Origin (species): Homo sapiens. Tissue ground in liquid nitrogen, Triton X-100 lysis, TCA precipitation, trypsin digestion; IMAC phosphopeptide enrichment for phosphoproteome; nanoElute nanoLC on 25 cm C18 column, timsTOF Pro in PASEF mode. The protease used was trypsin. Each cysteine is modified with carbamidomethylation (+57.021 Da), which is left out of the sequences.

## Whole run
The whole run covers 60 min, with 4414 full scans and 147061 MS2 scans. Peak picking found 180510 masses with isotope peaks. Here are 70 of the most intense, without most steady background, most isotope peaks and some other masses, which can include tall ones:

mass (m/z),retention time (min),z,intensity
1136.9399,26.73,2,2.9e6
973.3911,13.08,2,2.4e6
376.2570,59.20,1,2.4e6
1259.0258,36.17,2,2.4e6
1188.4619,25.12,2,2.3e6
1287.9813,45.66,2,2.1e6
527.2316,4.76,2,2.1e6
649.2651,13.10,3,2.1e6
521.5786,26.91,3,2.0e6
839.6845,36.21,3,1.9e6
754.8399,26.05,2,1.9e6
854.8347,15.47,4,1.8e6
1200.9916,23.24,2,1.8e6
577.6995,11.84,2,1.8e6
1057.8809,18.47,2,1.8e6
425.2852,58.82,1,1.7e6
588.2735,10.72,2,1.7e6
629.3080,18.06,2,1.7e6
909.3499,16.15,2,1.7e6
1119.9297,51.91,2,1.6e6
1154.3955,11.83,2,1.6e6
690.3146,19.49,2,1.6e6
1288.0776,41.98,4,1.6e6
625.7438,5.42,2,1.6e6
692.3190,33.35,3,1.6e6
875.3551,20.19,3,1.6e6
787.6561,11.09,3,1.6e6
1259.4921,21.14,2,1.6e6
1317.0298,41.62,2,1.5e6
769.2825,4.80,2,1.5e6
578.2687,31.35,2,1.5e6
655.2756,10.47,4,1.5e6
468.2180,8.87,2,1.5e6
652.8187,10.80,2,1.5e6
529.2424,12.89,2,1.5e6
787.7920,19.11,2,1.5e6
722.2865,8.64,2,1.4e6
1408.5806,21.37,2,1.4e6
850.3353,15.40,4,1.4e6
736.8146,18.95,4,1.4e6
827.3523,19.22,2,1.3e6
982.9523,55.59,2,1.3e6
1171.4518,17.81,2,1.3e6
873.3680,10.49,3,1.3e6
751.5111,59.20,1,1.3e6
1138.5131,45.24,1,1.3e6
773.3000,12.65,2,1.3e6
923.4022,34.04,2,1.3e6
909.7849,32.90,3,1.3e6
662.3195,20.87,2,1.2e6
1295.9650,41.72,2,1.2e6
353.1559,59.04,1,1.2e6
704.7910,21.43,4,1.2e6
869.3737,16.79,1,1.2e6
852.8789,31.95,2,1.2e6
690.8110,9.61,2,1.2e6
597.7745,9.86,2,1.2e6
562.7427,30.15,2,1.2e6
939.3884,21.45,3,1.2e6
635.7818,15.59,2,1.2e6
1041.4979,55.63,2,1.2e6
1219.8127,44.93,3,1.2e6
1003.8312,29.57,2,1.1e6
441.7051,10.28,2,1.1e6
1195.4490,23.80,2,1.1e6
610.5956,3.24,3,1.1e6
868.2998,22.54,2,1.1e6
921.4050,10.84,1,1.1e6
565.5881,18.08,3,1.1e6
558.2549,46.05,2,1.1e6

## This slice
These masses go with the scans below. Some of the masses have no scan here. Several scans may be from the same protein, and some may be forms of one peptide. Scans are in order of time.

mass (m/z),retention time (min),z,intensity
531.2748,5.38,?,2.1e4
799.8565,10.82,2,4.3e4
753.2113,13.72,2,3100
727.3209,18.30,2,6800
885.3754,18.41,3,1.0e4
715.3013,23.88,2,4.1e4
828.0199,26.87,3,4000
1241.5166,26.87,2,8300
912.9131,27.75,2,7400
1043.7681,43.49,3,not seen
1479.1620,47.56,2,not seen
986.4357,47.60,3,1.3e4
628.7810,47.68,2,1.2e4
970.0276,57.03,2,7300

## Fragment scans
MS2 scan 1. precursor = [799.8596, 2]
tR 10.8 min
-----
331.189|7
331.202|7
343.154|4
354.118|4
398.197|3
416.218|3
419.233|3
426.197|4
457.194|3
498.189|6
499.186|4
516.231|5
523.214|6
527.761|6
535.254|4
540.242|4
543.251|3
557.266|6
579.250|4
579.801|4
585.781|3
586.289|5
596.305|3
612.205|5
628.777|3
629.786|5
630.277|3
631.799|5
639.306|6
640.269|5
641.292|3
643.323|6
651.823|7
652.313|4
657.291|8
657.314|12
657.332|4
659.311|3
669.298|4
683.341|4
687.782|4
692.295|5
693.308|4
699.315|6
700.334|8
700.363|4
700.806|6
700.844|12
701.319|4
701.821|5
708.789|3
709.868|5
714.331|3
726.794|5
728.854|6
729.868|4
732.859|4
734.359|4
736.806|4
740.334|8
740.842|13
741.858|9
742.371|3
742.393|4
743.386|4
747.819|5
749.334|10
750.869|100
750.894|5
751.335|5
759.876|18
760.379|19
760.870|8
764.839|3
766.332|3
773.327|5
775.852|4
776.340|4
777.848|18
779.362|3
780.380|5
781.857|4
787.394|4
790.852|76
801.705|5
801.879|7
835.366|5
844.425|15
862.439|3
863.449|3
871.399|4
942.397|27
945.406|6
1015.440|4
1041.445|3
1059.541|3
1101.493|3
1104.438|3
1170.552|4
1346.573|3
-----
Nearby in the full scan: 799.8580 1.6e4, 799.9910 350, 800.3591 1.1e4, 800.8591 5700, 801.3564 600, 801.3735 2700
Peptide matches: {"TPSGTNVGSSGRS[Phospho]PSK": "fair", "TPSGTNVGSS[Phospho]GRSPSK": "speculative", "TPSGTNVGSSGRSPS[Phospho]K": "speculative"}
Positional isomers that this scan does not fully resolve.
From: Protein transport protein Sec61 subunit beta (SEC61B, P60468)
Peak identities, assuming the first:
331.202 → y3
343.154 → b4
426.197 → b5-H2O
498.189 → y4
540.242 → b6-H2O
579.801 → y12-H3PO4++
585.781 → b13-H3PO4++
628.777 → y12++
639.306 → b7-H2O
651.823 → y14-H3PO4++
657.291 → y13++
657.314 → b7
692.295 → y14-NH3++
693.308 → y6-H2O
700.334 → y15-H3PO4++
700.363 → y7-H3PO4
700.806 → y14++
714.331 → b8
726.794 → b15++
740.334 → y15-H2O++
740.842 → y15-H2O++ isotope
749.334 → y15++
750.869 → p-H3PO4++
787.394 → y8-H3PO4
790.852 → p-H2O++
844.425 → y9-H3PO4
942.397 → y9
945.406 → b11
1041.445 → y10
1170.552 → b13-H3PO4

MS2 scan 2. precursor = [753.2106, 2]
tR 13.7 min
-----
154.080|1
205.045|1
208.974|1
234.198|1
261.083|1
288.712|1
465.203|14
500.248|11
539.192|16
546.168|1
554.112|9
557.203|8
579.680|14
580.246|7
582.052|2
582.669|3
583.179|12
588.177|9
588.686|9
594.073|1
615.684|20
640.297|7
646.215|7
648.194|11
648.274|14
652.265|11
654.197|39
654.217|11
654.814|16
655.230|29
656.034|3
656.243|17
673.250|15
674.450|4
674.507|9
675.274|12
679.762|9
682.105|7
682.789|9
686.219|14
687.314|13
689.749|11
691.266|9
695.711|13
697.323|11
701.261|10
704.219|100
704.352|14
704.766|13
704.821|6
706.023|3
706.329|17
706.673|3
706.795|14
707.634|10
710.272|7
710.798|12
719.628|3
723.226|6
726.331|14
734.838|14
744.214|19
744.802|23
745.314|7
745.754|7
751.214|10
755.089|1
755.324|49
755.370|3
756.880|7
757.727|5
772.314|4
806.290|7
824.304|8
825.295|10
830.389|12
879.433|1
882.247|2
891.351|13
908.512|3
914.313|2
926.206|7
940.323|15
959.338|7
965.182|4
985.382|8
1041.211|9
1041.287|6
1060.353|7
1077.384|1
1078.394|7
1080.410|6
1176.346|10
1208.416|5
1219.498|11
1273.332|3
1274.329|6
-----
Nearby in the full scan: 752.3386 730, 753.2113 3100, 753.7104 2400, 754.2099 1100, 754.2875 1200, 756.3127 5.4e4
Peptide matches: {"TMS[Phospho]S[Phospho]DDEDCSAK": "fair", "TMS[Phospho]SDDEDCS[Phospho]AK": "speculative"}
Positional isomers that this scan does not fully resolve.
From: Integrator complex subunit 10 (INTS10, Q9NVR2), if the peptide is right
Peak identities, assuming the first:
580.246 → y5
588.177 → y10-H3PO4++
691.266 → y6-H2O
704.219 → p-H3PO4++
744.214 → p-H2O++
806.290 → y7-H2O
824.304 → y7
926.206 → b7
1041.211 → b8
1273.332 → y10

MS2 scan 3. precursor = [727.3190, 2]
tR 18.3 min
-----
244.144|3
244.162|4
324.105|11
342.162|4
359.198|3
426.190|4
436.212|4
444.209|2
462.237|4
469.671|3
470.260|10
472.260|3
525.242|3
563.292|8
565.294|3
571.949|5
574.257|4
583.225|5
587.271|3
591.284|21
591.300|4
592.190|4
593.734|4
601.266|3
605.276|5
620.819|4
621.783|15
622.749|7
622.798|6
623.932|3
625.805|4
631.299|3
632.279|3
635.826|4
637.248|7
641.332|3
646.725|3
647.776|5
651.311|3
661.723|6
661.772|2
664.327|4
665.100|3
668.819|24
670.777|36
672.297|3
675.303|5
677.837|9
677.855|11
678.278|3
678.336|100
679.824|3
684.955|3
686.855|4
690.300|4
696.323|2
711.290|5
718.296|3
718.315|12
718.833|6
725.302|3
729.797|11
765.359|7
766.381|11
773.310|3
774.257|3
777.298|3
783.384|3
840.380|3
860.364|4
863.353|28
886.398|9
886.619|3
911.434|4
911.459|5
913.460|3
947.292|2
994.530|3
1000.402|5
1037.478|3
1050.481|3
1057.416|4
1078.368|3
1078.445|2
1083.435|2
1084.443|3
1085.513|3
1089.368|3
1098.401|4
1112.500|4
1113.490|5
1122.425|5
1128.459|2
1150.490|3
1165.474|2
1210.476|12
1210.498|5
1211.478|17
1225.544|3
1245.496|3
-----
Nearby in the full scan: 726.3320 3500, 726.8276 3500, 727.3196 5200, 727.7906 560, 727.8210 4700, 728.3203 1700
Peptide matches: {"IPGEGHPES[Phospho]PEPK": "firm"}
From: Nestin (NES, P48681)
Peak identities:
244.162 → y2
436.212 → b5-H2O
470.260 → y4
591.284 → b6
593.734 → y10++
605.276 → b12-H3PO4++
621.783 → y12-H3PO4++
637.248 → y5
661.772 → y12-H2O++
670.777 → y12++
678.336 → p-H3PO4++
718.315 → p-H2O++
765.359 → y7-H3PO4
863.353 → y7
886.398 → b9-H3PO4
1000.402 → y8
1057.416 → y9
1112.500 → b11-H3PO4
1210.476 → b11
1211.478 → b11 isotope

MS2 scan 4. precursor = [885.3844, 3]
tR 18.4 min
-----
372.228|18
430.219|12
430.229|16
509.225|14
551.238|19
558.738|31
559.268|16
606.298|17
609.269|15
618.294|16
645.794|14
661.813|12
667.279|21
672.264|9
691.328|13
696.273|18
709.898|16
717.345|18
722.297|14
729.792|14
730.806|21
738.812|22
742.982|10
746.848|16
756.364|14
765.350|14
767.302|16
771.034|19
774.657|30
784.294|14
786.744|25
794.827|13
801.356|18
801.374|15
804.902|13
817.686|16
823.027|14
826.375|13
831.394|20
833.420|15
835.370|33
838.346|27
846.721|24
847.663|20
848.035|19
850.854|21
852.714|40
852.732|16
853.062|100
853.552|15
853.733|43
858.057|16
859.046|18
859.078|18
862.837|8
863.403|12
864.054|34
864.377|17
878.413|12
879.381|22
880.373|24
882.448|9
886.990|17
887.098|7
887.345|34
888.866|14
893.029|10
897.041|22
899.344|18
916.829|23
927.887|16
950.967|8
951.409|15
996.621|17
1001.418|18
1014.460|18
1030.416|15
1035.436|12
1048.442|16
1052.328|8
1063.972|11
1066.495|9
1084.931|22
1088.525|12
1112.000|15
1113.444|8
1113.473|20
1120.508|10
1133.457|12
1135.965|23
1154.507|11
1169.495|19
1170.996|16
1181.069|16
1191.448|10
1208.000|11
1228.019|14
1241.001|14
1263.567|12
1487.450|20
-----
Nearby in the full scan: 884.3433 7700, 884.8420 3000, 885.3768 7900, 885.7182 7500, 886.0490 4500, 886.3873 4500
Peptide matches: {"STQIENQHQGAQDTSDLM[Oxidation]S[Phospho]PSKR": "fair", "STQIENQHQGAQDTSDLM[Oxidation]SPS[Phospho]KR": "speculative", "STQIENQHQGAQDTS[Phospho]DLM[Oxidation]SPSKR": "speculative"}
Positional isomers that this scan does not fully resolve.
From: Integrator complex subunit 10 (INTS10, Q9NVR2)
Peak identities, assuming the first:
372.228 → y3-H2O
430.229 → b4
558.738 → y9++
559.268 → b5
609.269 → y10++
661.813 → b12++
717.345 → y13-H3PO4++
722.297 → y12-NH3++
730.806 → y12++
784.294 → y6-NH3
794.827 → y14++
801.374 → b7
852.732 → p-H3PO4+++
864.054 → p-CH4SO+++
878.413 → y16-H3PO4++
879.381 → p-H2O+++
1035.436 → b19-H3PO4++
1048.442 → y18++
1063.972 → y19-H3PO4++
1066.495 → b9
1120.508 → y20-H3PO4++
1169.495 → y20++

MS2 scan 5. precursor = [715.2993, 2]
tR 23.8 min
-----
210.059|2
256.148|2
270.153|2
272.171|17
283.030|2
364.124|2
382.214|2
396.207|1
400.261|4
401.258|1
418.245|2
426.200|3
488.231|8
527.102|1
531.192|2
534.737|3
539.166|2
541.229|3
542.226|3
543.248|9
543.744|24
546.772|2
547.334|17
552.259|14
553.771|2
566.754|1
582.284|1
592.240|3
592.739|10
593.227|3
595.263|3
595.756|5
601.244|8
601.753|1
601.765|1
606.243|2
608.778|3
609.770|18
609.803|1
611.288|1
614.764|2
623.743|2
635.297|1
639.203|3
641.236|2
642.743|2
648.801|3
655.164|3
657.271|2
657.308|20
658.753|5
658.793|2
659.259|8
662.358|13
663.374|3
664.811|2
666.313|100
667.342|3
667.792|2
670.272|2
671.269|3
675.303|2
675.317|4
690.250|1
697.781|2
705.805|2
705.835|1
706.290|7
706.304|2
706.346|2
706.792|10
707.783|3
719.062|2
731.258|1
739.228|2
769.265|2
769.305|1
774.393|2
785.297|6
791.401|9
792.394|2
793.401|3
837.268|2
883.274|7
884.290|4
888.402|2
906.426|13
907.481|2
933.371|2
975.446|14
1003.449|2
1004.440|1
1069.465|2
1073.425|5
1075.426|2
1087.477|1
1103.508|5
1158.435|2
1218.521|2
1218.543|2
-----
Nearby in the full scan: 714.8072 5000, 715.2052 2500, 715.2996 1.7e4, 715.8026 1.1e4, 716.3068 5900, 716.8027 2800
Peptide matches: {"LDQS[Phospho]DEDFKPR": "firm"}
From: Chondroitin sulfate glucuronyltransferase (CHPF2, Q9P2E5)
Peak identities:
272.171 → y2
283.030 → int S[Phospho]D
396.207 → y6++
400.261 → y3
426.200 → b4-H3PO4
488.231 → y8-H3PO4++
527.102 → int S[Phospho]DED
541.229 → b5-H3PO4
547.334 → y4
552.259 → y9-H3PO4++
592.240 → y9-H2O++
592.739 → y9-NH3++
601.244 → y9++
609.770 → y10-H3PO4++
639.203 → b5
658.753 → y10++
659.259 → y10++ isotope
662.358 → y5
666.313 → p-H3PO4++
670.272 → b6-H3PO4
706.304 → p-H2O++
706.792 → p-NH3++
785.297 → b7-H3PO4
791.401 → y6
883.274 → b7
906.426 → y7
975.446 → y8-H3PO4
1073.425 → y8
1103.508 → y9-H3PO4
1158.435 → b9
1218.543 → y10-H3PO4

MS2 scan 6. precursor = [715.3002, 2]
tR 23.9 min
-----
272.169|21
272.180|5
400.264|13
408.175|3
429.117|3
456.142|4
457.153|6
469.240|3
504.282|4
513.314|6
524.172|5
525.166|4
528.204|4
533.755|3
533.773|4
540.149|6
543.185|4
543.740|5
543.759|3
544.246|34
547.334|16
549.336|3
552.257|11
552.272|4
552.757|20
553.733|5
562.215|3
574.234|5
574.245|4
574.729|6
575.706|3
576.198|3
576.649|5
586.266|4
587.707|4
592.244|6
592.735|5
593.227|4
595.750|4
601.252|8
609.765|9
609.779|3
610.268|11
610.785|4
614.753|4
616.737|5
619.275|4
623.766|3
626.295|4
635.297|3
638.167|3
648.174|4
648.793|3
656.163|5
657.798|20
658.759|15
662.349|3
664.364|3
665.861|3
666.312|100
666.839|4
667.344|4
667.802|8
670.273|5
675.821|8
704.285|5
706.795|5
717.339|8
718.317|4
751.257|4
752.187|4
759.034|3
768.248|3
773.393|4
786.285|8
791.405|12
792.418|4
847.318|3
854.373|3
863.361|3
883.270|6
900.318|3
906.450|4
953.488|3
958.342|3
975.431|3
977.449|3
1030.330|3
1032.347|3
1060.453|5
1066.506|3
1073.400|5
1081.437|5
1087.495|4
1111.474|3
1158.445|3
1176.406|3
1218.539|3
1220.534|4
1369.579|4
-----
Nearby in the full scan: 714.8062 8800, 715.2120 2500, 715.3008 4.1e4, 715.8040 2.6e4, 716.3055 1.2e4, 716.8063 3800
The same precursor as scan 5 and at about the same time. Shared peaks include that scan's b7, b9, y2, y3, y4, y6, y9++ and y10++.
Peptide matches: {"LDQS[Phospho]DEDFKPR": "firm"}
From: Chondroitin sulfate glucuronyltransferase (CHPF2, Q9P2E5)
Peak identities:
272.169 → y2
400.264 → y3
524.172 → b4
528.204 → y8-H2O++
547.334 → y4
552.257 → y9-H3PO4++
592.244 → y9-H2O++
592.735 → y9-NH3++
601.252 → y9++
609.779 → y10-H3PO4++
658.759 → y10++
666.312 → p-H3PO4++
670.273 → b6-H3PO4
706.795 → p-NH3++
768.248 → b6
773.393 → y6-H2O
791.405 → y6
883.270 → b7
906.450 → y7
1030.330 → b8
1060.453 → b9-H3PO4
1158.445 → b9
1218.539 → y10-H3PO4

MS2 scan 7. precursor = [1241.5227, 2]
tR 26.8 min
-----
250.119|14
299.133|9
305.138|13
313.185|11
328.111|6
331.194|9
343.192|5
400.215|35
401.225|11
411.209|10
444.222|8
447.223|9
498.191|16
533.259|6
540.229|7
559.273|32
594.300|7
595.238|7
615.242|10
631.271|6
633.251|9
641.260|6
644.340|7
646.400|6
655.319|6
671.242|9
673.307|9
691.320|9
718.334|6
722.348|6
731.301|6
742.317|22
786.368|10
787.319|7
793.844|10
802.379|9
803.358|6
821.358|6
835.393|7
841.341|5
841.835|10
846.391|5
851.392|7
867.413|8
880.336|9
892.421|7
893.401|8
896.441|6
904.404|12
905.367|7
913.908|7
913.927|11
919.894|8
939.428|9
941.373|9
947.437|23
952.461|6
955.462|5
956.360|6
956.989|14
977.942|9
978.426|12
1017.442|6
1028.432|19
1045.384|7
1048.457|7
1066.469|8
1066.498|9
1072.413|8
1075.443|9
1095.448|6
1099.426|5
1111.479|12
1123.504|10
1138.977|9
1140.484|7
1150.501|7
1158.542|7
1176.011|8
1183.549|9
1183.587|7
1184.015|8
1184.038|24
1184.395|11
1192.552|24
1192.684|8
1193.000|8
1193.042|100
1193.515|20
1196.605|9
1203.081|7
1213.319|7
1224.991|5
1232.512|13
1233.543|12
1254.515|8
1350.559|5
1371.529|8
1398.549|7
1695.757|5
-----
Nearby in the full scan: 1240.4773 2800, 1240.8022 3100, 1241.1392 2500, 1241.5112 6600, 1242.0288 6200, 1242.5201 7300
Peptide matches: {"STQIENQHQGAQDTSDLMS[Phospho]PSK": "good", "STQIENQHQGAQDTSDLMSPS[Phospho]K": "speculative"}
Positional isomers that this scan does not fully resolve.
From: Integrator complex subunit 10 (INTS10, Q9NVR2)
Peak identities, assuming the first:
299.133 → b3-H2O
313.185 → y3-H2O
331.194 → y3
343.192 → int TQI
400.215 → y4-H3PO4
498.191 → y4
559.273 → b5
644.340 → y6-H3PO4
673.307 → b6
742.317 → y6
841.341 → y15++
841.835 → y15++ isotope
846.391 → y8-H3PO4
905.367 → y16++
947.437 → y9-H3PO4
1048.457 → b9-H2O
1066.498 → b9
1123.504 → b10
1138.977 → y20-NH3++
1192.552 → p-H3PO4++
1232.512 → p-H2O++
1398.549 → y13-H2O

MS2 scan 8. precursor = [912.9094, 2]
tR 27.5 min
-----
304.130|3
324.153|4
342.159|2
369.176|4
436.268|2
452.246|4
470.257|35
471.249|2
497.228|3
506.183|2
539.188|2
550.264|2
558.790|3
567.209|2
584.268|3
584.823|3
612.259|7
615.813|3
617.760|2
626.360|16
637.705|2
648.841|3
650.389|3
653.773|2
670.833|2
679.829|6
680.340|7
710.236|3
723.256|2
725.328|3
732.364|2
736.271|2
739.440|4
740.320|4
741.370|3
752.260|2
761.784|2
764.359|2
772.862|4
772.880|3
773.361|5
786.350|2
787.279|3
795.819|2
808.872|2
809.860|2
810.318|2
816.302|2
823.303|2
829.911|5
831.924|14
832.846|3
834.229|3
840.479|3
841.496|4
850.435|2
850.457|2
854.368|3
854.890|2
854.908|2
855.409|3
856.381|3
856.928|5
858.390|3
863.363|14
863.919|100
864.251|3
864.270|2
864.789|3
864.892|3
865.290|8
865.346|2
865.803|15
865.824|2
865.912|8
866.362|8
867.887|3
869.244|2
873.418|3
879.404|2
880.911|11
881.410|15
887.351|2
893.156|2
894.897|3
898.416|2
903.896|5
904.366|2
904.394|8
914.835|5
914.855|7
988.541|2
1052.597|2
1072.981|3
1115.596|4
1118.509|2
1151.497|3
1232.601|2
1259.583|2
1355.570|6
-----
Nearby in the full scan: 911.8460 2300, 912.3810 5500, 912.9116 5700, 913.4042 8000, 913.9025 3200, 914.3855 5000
Peptide matches: {"S[Phospho]LGEQDQM[Oxidation]TLRPPEK": "firm"}
From: Nestin (NES, P48681)
Peak identities:
324.153 → int PPE
369.176 → b4-H3PO4
452.246 → y4-H2O
470.257 → y4
497.228 → b5-H3PO4
612.259 → b6-H3PO4
615.813 → y10++
626.360 → y5
670.833 → y11-H2O++
679.829 → y11++
710.236 → b6
739.440 → y6
740.320 → b7-H3PO4
764.359 → y13-NH3++
772.880 → y13++
840.479 → y7
863.919 → p-H3PO4++
880.911 → p-CH4SO++
881.410 → p-CH4SO++ isotope
887.351 → b8-H3PO4
903.896 → p-H2O++
904.394 → p-NH3++
1115.596 → y9
1355.570 → b11

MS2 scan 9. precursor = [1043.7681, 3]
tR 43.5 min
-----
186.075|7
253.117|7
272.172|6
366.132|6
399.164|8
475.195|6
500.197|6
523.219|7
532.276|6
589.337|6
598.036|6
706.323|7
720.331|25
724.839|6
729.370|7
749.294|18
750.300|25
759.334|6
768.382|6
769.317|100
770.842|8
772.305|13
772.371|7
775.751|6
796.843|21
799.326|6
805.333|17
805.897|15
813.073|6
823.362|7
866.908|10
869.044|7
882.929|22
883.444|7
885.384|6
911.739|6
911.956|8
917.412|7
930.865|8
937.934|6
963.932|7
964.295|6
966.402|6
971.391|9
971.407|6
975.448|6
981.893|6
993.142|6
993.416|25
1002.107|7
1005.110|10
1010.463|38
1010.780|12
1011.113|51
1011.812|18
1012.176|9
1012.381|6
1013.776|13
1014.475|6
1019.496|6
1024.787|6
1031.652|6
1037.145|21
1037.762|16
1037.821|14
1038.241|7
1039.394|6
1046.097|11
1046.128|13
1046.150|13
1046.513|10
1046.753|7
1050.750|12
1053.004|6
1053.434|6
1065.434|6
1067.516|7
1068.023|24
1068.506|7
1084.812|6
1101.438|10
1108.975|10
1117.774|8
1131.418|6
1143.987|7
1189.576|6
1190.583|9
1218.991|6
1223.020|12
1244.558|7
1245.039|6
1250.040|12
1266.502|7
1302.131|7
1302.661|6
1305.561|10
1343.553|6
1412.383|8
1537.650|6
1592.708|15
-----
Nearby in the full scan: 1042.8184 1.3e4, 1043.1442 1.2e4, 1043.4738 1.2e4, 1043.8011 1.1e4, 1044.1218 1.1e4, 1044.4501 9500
Peptide matches: {"[Gln->pyro-Glu]-QEASTGQSPEDHASLAPPLSPDHS[Phospho]S[Phospho]LEAK": "tentative", "[Gln->pyro-Glu]-QEASTGQSPEDHASLAPPLS[Phospho]PDHS[Phospho]SLEAK": "speculative", "[Gln->pyro-Glu]-QEASTGQSPEDHASLAPPLS[Phospho]PDHSS[Phospho]LEAK": "speculative"}
Positional isomers that this scan does not fully resolve.
From: Nestin (NES, P48681), if the peptide is right
Peak identities, assuming the first:
500.197 → b5
523.219 → y9-H3PO4++
720.331 → y13-H3PO4++
769.317 → y13++
772.305 → b8
796.843 → b16++
885.384 → b18-NH3++
1011.113 → p-H3PO4+++
1037.762 → p-H2O+++
1223.020 → y22++
1343.553 → y11
1537.650 → y13
1592.708 → b16

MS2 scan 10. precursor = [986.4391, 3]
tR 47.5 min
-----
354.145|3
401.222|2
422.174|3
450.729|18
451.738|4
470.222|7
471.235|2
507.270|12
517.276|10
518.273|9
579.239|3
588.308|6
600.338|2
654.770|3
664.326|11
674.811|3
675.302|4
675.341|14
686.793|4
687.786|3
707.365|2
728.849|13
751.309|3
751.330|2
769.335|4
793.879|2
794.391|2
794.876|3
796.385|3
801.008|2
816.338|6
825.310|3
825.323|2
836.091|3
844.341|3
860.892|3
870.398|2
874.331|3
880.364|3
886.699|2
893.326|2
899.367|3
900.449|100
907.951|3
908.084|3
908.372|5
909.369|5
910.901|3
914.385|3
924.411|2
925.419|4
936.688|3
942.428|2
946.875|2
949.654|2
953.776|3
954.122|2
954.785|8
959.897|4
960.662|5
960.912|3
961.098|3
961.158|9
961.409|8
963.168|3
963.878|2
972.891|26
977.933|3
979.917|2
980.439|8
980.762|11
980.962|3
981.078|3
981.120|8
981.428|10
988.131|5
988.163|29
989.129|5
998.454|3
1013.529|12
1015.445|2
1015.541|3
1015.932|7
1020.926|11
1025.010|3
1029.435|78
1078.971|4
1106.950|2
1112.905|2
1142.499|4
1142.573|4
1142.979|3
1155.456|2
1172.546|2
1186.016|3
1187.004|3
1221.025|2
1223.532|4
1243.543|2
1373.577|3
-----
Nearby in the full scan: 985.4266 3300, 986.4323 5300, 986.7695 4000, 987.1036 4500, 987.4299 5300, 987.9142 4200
Peptide matches: {"GEY[Phospho]QESLRSLEEEGQELPQSADVQR": "tentative", "GEYQES[Phospho]LRSLEEEGQELPQSADVQR": "speculative", "GEYQESLRS[Phospho]LEEEGQELPQSADVQR": "speculative"}
Positional isomers that this scan does not fully resolve.
From: Nestin (NES, P48681)
Peak identities, assuming the first:
450.729 → y8++
507.270 → y9++
517.276 → y4
588.308 → y5
664.326 → y12++
675.341 → y6
686.793 → b11++
728.849 → y13++
751.309 → b12++
844.341 → b14++
899.367 → b15-H2O++
900.449 → y8
908.372 → b15++
953.776 → p-H3PO4+++
963.878 → b16-H2O++
972.891 → b16++
980.439 → p-H2O+++
980.762 → p-NH3+++
1013.529 → y9
1020.926 → b17-NH3++
1029.435 → b17++
1142.573 → y10
1221.025 → b21++
1243.543 → b10

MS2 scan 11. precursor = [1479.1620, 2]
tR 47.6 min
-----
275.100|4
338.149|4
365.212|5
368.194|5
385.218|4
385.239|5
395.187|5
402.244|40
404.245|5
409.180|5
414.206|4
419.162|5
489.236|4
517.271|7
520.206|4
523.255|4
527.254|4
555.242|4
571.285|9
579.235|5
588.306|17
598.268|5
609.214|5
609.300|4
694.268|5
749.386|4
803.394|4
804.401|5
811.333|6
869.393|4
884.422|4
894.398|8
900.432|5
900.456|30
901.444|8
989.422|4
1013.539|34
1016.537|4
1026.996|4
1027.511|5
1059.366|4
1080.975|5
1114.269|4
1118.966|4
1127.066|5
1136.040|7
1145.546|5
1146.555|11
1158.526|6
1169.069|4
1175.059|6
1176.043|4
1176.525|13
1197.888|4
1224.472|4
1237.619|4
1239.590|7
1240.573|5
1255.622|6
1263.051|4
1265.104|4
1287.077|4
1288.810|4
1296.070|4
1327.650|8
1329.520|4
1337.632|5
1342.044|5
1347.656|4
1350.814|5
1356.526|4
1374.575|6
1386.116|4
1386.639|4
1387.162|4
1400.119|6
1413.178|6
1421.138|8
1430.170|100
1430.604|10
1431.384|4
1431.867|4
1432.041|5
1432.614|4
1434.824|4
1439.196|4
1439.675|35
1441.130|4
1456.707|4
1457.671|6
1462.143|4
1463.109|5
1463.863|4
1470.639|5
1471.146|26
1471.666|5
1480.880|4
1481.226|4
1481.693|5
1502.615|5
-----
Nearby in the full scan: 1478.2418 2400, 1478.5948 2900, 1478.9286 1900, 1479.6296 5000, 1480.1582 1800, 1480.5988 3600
Peptide matches: {"GEYQESLRS[Phospho]LEEEGQELPQSADVQR": "good", "GEYQES[Phospho]LRSLEEEGQELPQSADVQR": "speculative"}
Positional isomers that this scan does not fully resolve.
From: Nestin (NES, P48681)
Peak identities, assuming the first:
385.218 → y3-NH3
402.244 → y3
517.271 → y4
571.285 → y5-NH3
588.306 → y5
694.268 → b6
803.394 → y7
900.456 → y8
989.422 → y17-NH3++
1013.539 → y9
1026.996 → y18-H3PO4++
1127.066 → y20-H3PO4++
1145.546 → b10-H3PO4
1176.043 → y20++
1176.525 → b20-H2O++
1240.573 → y21++
1255.622 → y22-H3PO4++
1296.070 → y22-NH3++
1327.650 → y12
1386.116 → y23++
1430.170 → p-H3PO4++
1439.675 → y13-NH3
1456.707 → y13
1470.639 → p-NH3++

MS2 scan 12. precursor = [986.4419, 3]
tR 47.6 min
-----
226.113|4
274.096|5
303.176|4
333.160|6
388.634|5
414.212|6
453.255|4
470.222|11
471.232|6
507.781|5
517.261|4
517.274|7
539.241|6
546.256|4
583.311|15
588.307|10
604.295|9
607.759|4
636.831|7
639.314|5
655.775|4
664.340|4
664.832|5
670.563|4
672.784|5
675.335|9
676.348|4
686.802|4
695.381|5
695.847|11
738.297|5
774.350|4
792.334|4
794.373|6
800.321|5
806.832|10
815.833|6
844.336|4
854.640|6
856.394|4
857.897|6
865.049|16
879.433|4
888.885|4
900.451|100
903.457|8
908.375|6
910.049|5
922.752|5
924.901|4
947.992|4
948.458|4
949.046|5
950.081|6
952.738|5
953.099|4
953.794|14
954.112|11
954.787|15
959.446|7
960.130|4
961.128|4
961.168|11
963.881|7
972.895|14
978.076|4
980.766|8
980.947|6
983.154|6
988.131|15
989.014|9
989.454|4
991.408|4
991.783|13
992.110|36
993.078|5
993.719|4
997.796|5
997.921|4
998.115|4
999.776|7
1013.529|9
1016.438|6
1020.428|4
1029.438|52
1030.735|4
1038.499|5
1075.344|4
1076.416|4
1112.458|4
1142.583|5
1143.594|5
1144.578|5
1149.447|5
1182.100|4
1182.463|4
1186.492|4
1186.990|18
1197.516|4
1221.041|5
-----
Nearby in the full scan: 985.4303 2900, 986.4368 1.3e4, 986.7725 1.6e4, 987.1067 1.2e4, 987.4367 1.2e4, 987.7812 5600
The same neutral mass as scan 11, in a different charge state and at about the same time. A modification may sit on another residue here, which would move the fragments between the two sites. The peaks in common include scan 11's y4, y5, y8 and y9.
Peptide matches: {"GEY[Phospho]QESLRSLEEEGQELPQSADVQR": "fair", "GEYQES[Phospho]LRSLEEEGQELPQSADVQR": "speculative"}
Positional isomers that this scan does not fully resolve.
From: Nestin (NES, P48681)
Peak identities, assuming the first:
303.176 → y2
517.274 → y4
588.307 → y5
664.340 → y12++
675.335 → y6
686.802 → b11++
806.832 → b13-H2O++
815.833 → b13++
844.336 → b14++
857.897 → y15++
900.451 → y8
908.375 → b15++
953.794 → p-H3PO4+++
963.881 → b16-H2O++
972.895 → b16++
980.766 → p-NH3+++
1013.529 → y9
1020.428 → b17-H2O++
1029.438 → b17++
1112.458 → b9-H2O
1142.583 → y10
1143.594 → y10 isotope
1221.041 → b21++

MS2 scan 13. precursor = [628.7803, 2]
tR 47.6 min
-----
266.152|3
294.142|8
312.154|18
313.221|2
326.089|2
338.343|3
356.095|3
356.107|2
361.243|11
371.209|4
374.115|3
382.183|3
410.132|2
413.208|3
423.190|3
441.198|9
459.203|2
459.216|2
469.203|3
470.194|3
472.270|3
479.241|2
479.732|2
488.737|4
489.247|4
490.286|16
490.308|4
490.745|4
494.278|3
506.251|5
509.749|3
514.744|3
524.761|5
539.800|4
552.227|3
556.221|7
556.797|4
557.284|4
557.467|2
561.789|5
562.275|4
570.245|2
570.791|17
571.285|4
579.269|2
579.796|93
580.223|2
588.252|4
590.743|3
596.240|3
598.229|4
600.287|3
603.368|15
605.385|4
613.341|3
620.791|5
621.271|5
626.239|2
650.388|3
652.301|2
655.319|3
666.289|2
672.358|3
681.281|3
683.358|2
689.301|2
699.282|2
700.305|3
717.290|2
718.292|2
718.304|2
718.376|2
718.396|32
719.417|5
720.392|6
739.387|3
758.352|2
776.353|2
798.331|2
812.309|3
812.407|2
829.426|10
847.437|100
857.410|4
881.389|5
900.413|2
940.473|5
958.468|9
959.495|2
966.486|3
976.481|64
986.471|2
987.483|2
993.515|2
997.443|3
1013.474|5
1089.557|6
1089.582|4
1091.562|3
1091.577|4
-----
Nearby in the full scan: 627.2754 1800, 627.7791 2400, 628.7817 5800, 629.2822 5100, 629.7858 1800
Peptide matches: {"S[Phospho]LEEDLETLK": "firm"}
From: Nestin (NES, P48681)
Peak identities:
312.154 → b3-H3PO4
356.107 → int EED-H2O
361.243 → y3
374.115 → int EED
410.132 → b3
441.198 → b4-H3PO4
459.203 → int DLET
472.270 → y4-H2O
479.732 → y8-H2O++
488.737 → y8++
490.286 → y4
556.221 → b5-H3PO4
579.796 → p-H3PO4++
603.368 → y5
718.396 → y6
829.426 → y7-H2O
847.437 → y7
958.468 → y8-H2O
976.481 → y8
1089.557 → y9

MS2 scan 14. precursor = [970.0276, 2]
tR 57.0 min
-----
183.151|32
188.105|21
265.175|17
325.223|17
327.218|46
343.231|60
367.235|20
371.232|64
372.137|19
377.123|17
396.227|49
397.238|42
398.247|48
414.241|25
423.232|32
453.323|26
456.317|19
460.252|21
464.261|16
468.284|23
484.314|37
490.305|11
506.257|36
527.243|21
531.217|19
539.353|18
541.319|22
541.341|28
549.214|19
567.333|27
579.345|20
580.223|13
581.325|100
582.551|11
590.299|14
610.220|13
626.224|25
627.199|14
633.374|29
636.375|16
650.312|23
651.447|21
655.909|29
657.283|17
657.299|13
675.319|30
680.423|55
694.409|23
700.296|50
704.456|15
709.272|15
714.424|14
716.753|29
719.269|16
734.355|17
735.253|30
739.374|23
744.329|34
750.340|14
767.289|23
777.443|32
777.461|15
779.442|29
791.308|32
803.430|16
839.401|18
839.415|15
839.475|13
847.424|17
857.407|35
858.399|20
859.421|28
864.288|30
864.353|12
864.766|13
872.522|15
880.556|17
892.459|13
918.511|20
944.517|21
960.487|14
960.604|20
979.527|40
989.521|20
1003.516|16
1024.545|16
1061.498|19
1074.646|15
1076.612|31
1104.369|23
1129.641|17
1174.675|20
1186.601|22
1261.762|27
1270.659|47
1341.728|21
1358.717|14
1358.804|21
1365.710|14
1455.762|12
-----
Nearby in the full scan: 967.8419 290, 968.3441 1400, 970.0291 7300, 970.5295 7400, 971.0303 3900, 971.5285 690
Peptide matches: {"LGSLLPVLS[Phospho]PTSLPSPLPA": "fair"}
From: Nestin (NES, P48681), if the peptide is right
Peak identities:
343.231 → a4
371.232 → b4
397.238 → y4
484.314 → b5
581.325 → y6
680.423 → b7
694.409 → y7
960.487 → b9
979.527 → y10
1358.717 → b13
1455.762 → b14

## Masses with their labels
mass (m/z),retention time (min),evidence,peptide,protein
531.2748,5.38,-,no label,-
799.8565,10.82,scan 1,TPSGTNVGSSGRS[Phospho]PSK (site uncertain),SEC61B
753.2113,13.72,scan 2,TMS[Phospho]S[Phospho]DDEDCSAK (uncertain),"INTS10, if the peptide is right"
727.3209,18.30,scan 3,IPGEGHPES[Phospho]PEPK,NES
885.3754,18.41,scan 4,STQIENQHQGAQDTSDLM[Oxidation]S[Phospho]PSKR (site uncertain),INTS10
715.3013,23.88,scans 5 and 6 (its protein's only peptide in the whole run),LDQS[Phospho]DEDFKPR,CHPF2 (rests on one peptide)
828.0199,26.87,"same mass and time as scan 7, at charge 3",STQIENQHQGAQDTSDLMS[Phospho]PSK (site uncertain),INTS10
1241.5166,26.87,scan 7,STQIENQHQGAQDTSDLMS[Phospho]PSK (site uncertain),INTS10
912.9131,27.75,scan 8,S[Phospho]LGEQDQM[Oxidation]TLRPPEK,NES
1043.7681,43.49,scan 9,[Gln->pyro-Glu]-QEASTGQSPEDHASLAPPLSPDHS[Phospho]S[Phospho]LEAK (only a guess),"NES, if the peptide is right"
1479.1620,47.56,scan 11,GEYQESLRS[Phospho]LEEEGQELPQSADVQR (site uncertain),NES
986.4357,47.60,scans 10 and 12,GEY[Phospho]QESLRSLEEEGQELPQSADVQR (site uncertain),NES
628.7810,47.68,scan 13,S[Phospho]LEEDLETLK,NES
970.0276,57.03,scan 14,LGSLLPVLS[Phospho]PTSLPSPLPA (uncertain),"NES, if the peptide is right"

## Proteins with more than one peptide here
- Scans 3, 8, 10, 11, 12 and 13: 4 peptides of Nestin (NES, P48681). These scans cover residues 578-587, 768-782, 926-950 and 1008-1020 of its 1621 residues. Scans 9 and 14 may belong here too.
- Scans 4 and 7: 2 peptides of Integrator complex subunit 10 (INTS10, Q9NVR2). These scans cover residues 213-235 of its 710 residues. Scan 2 may belong here too.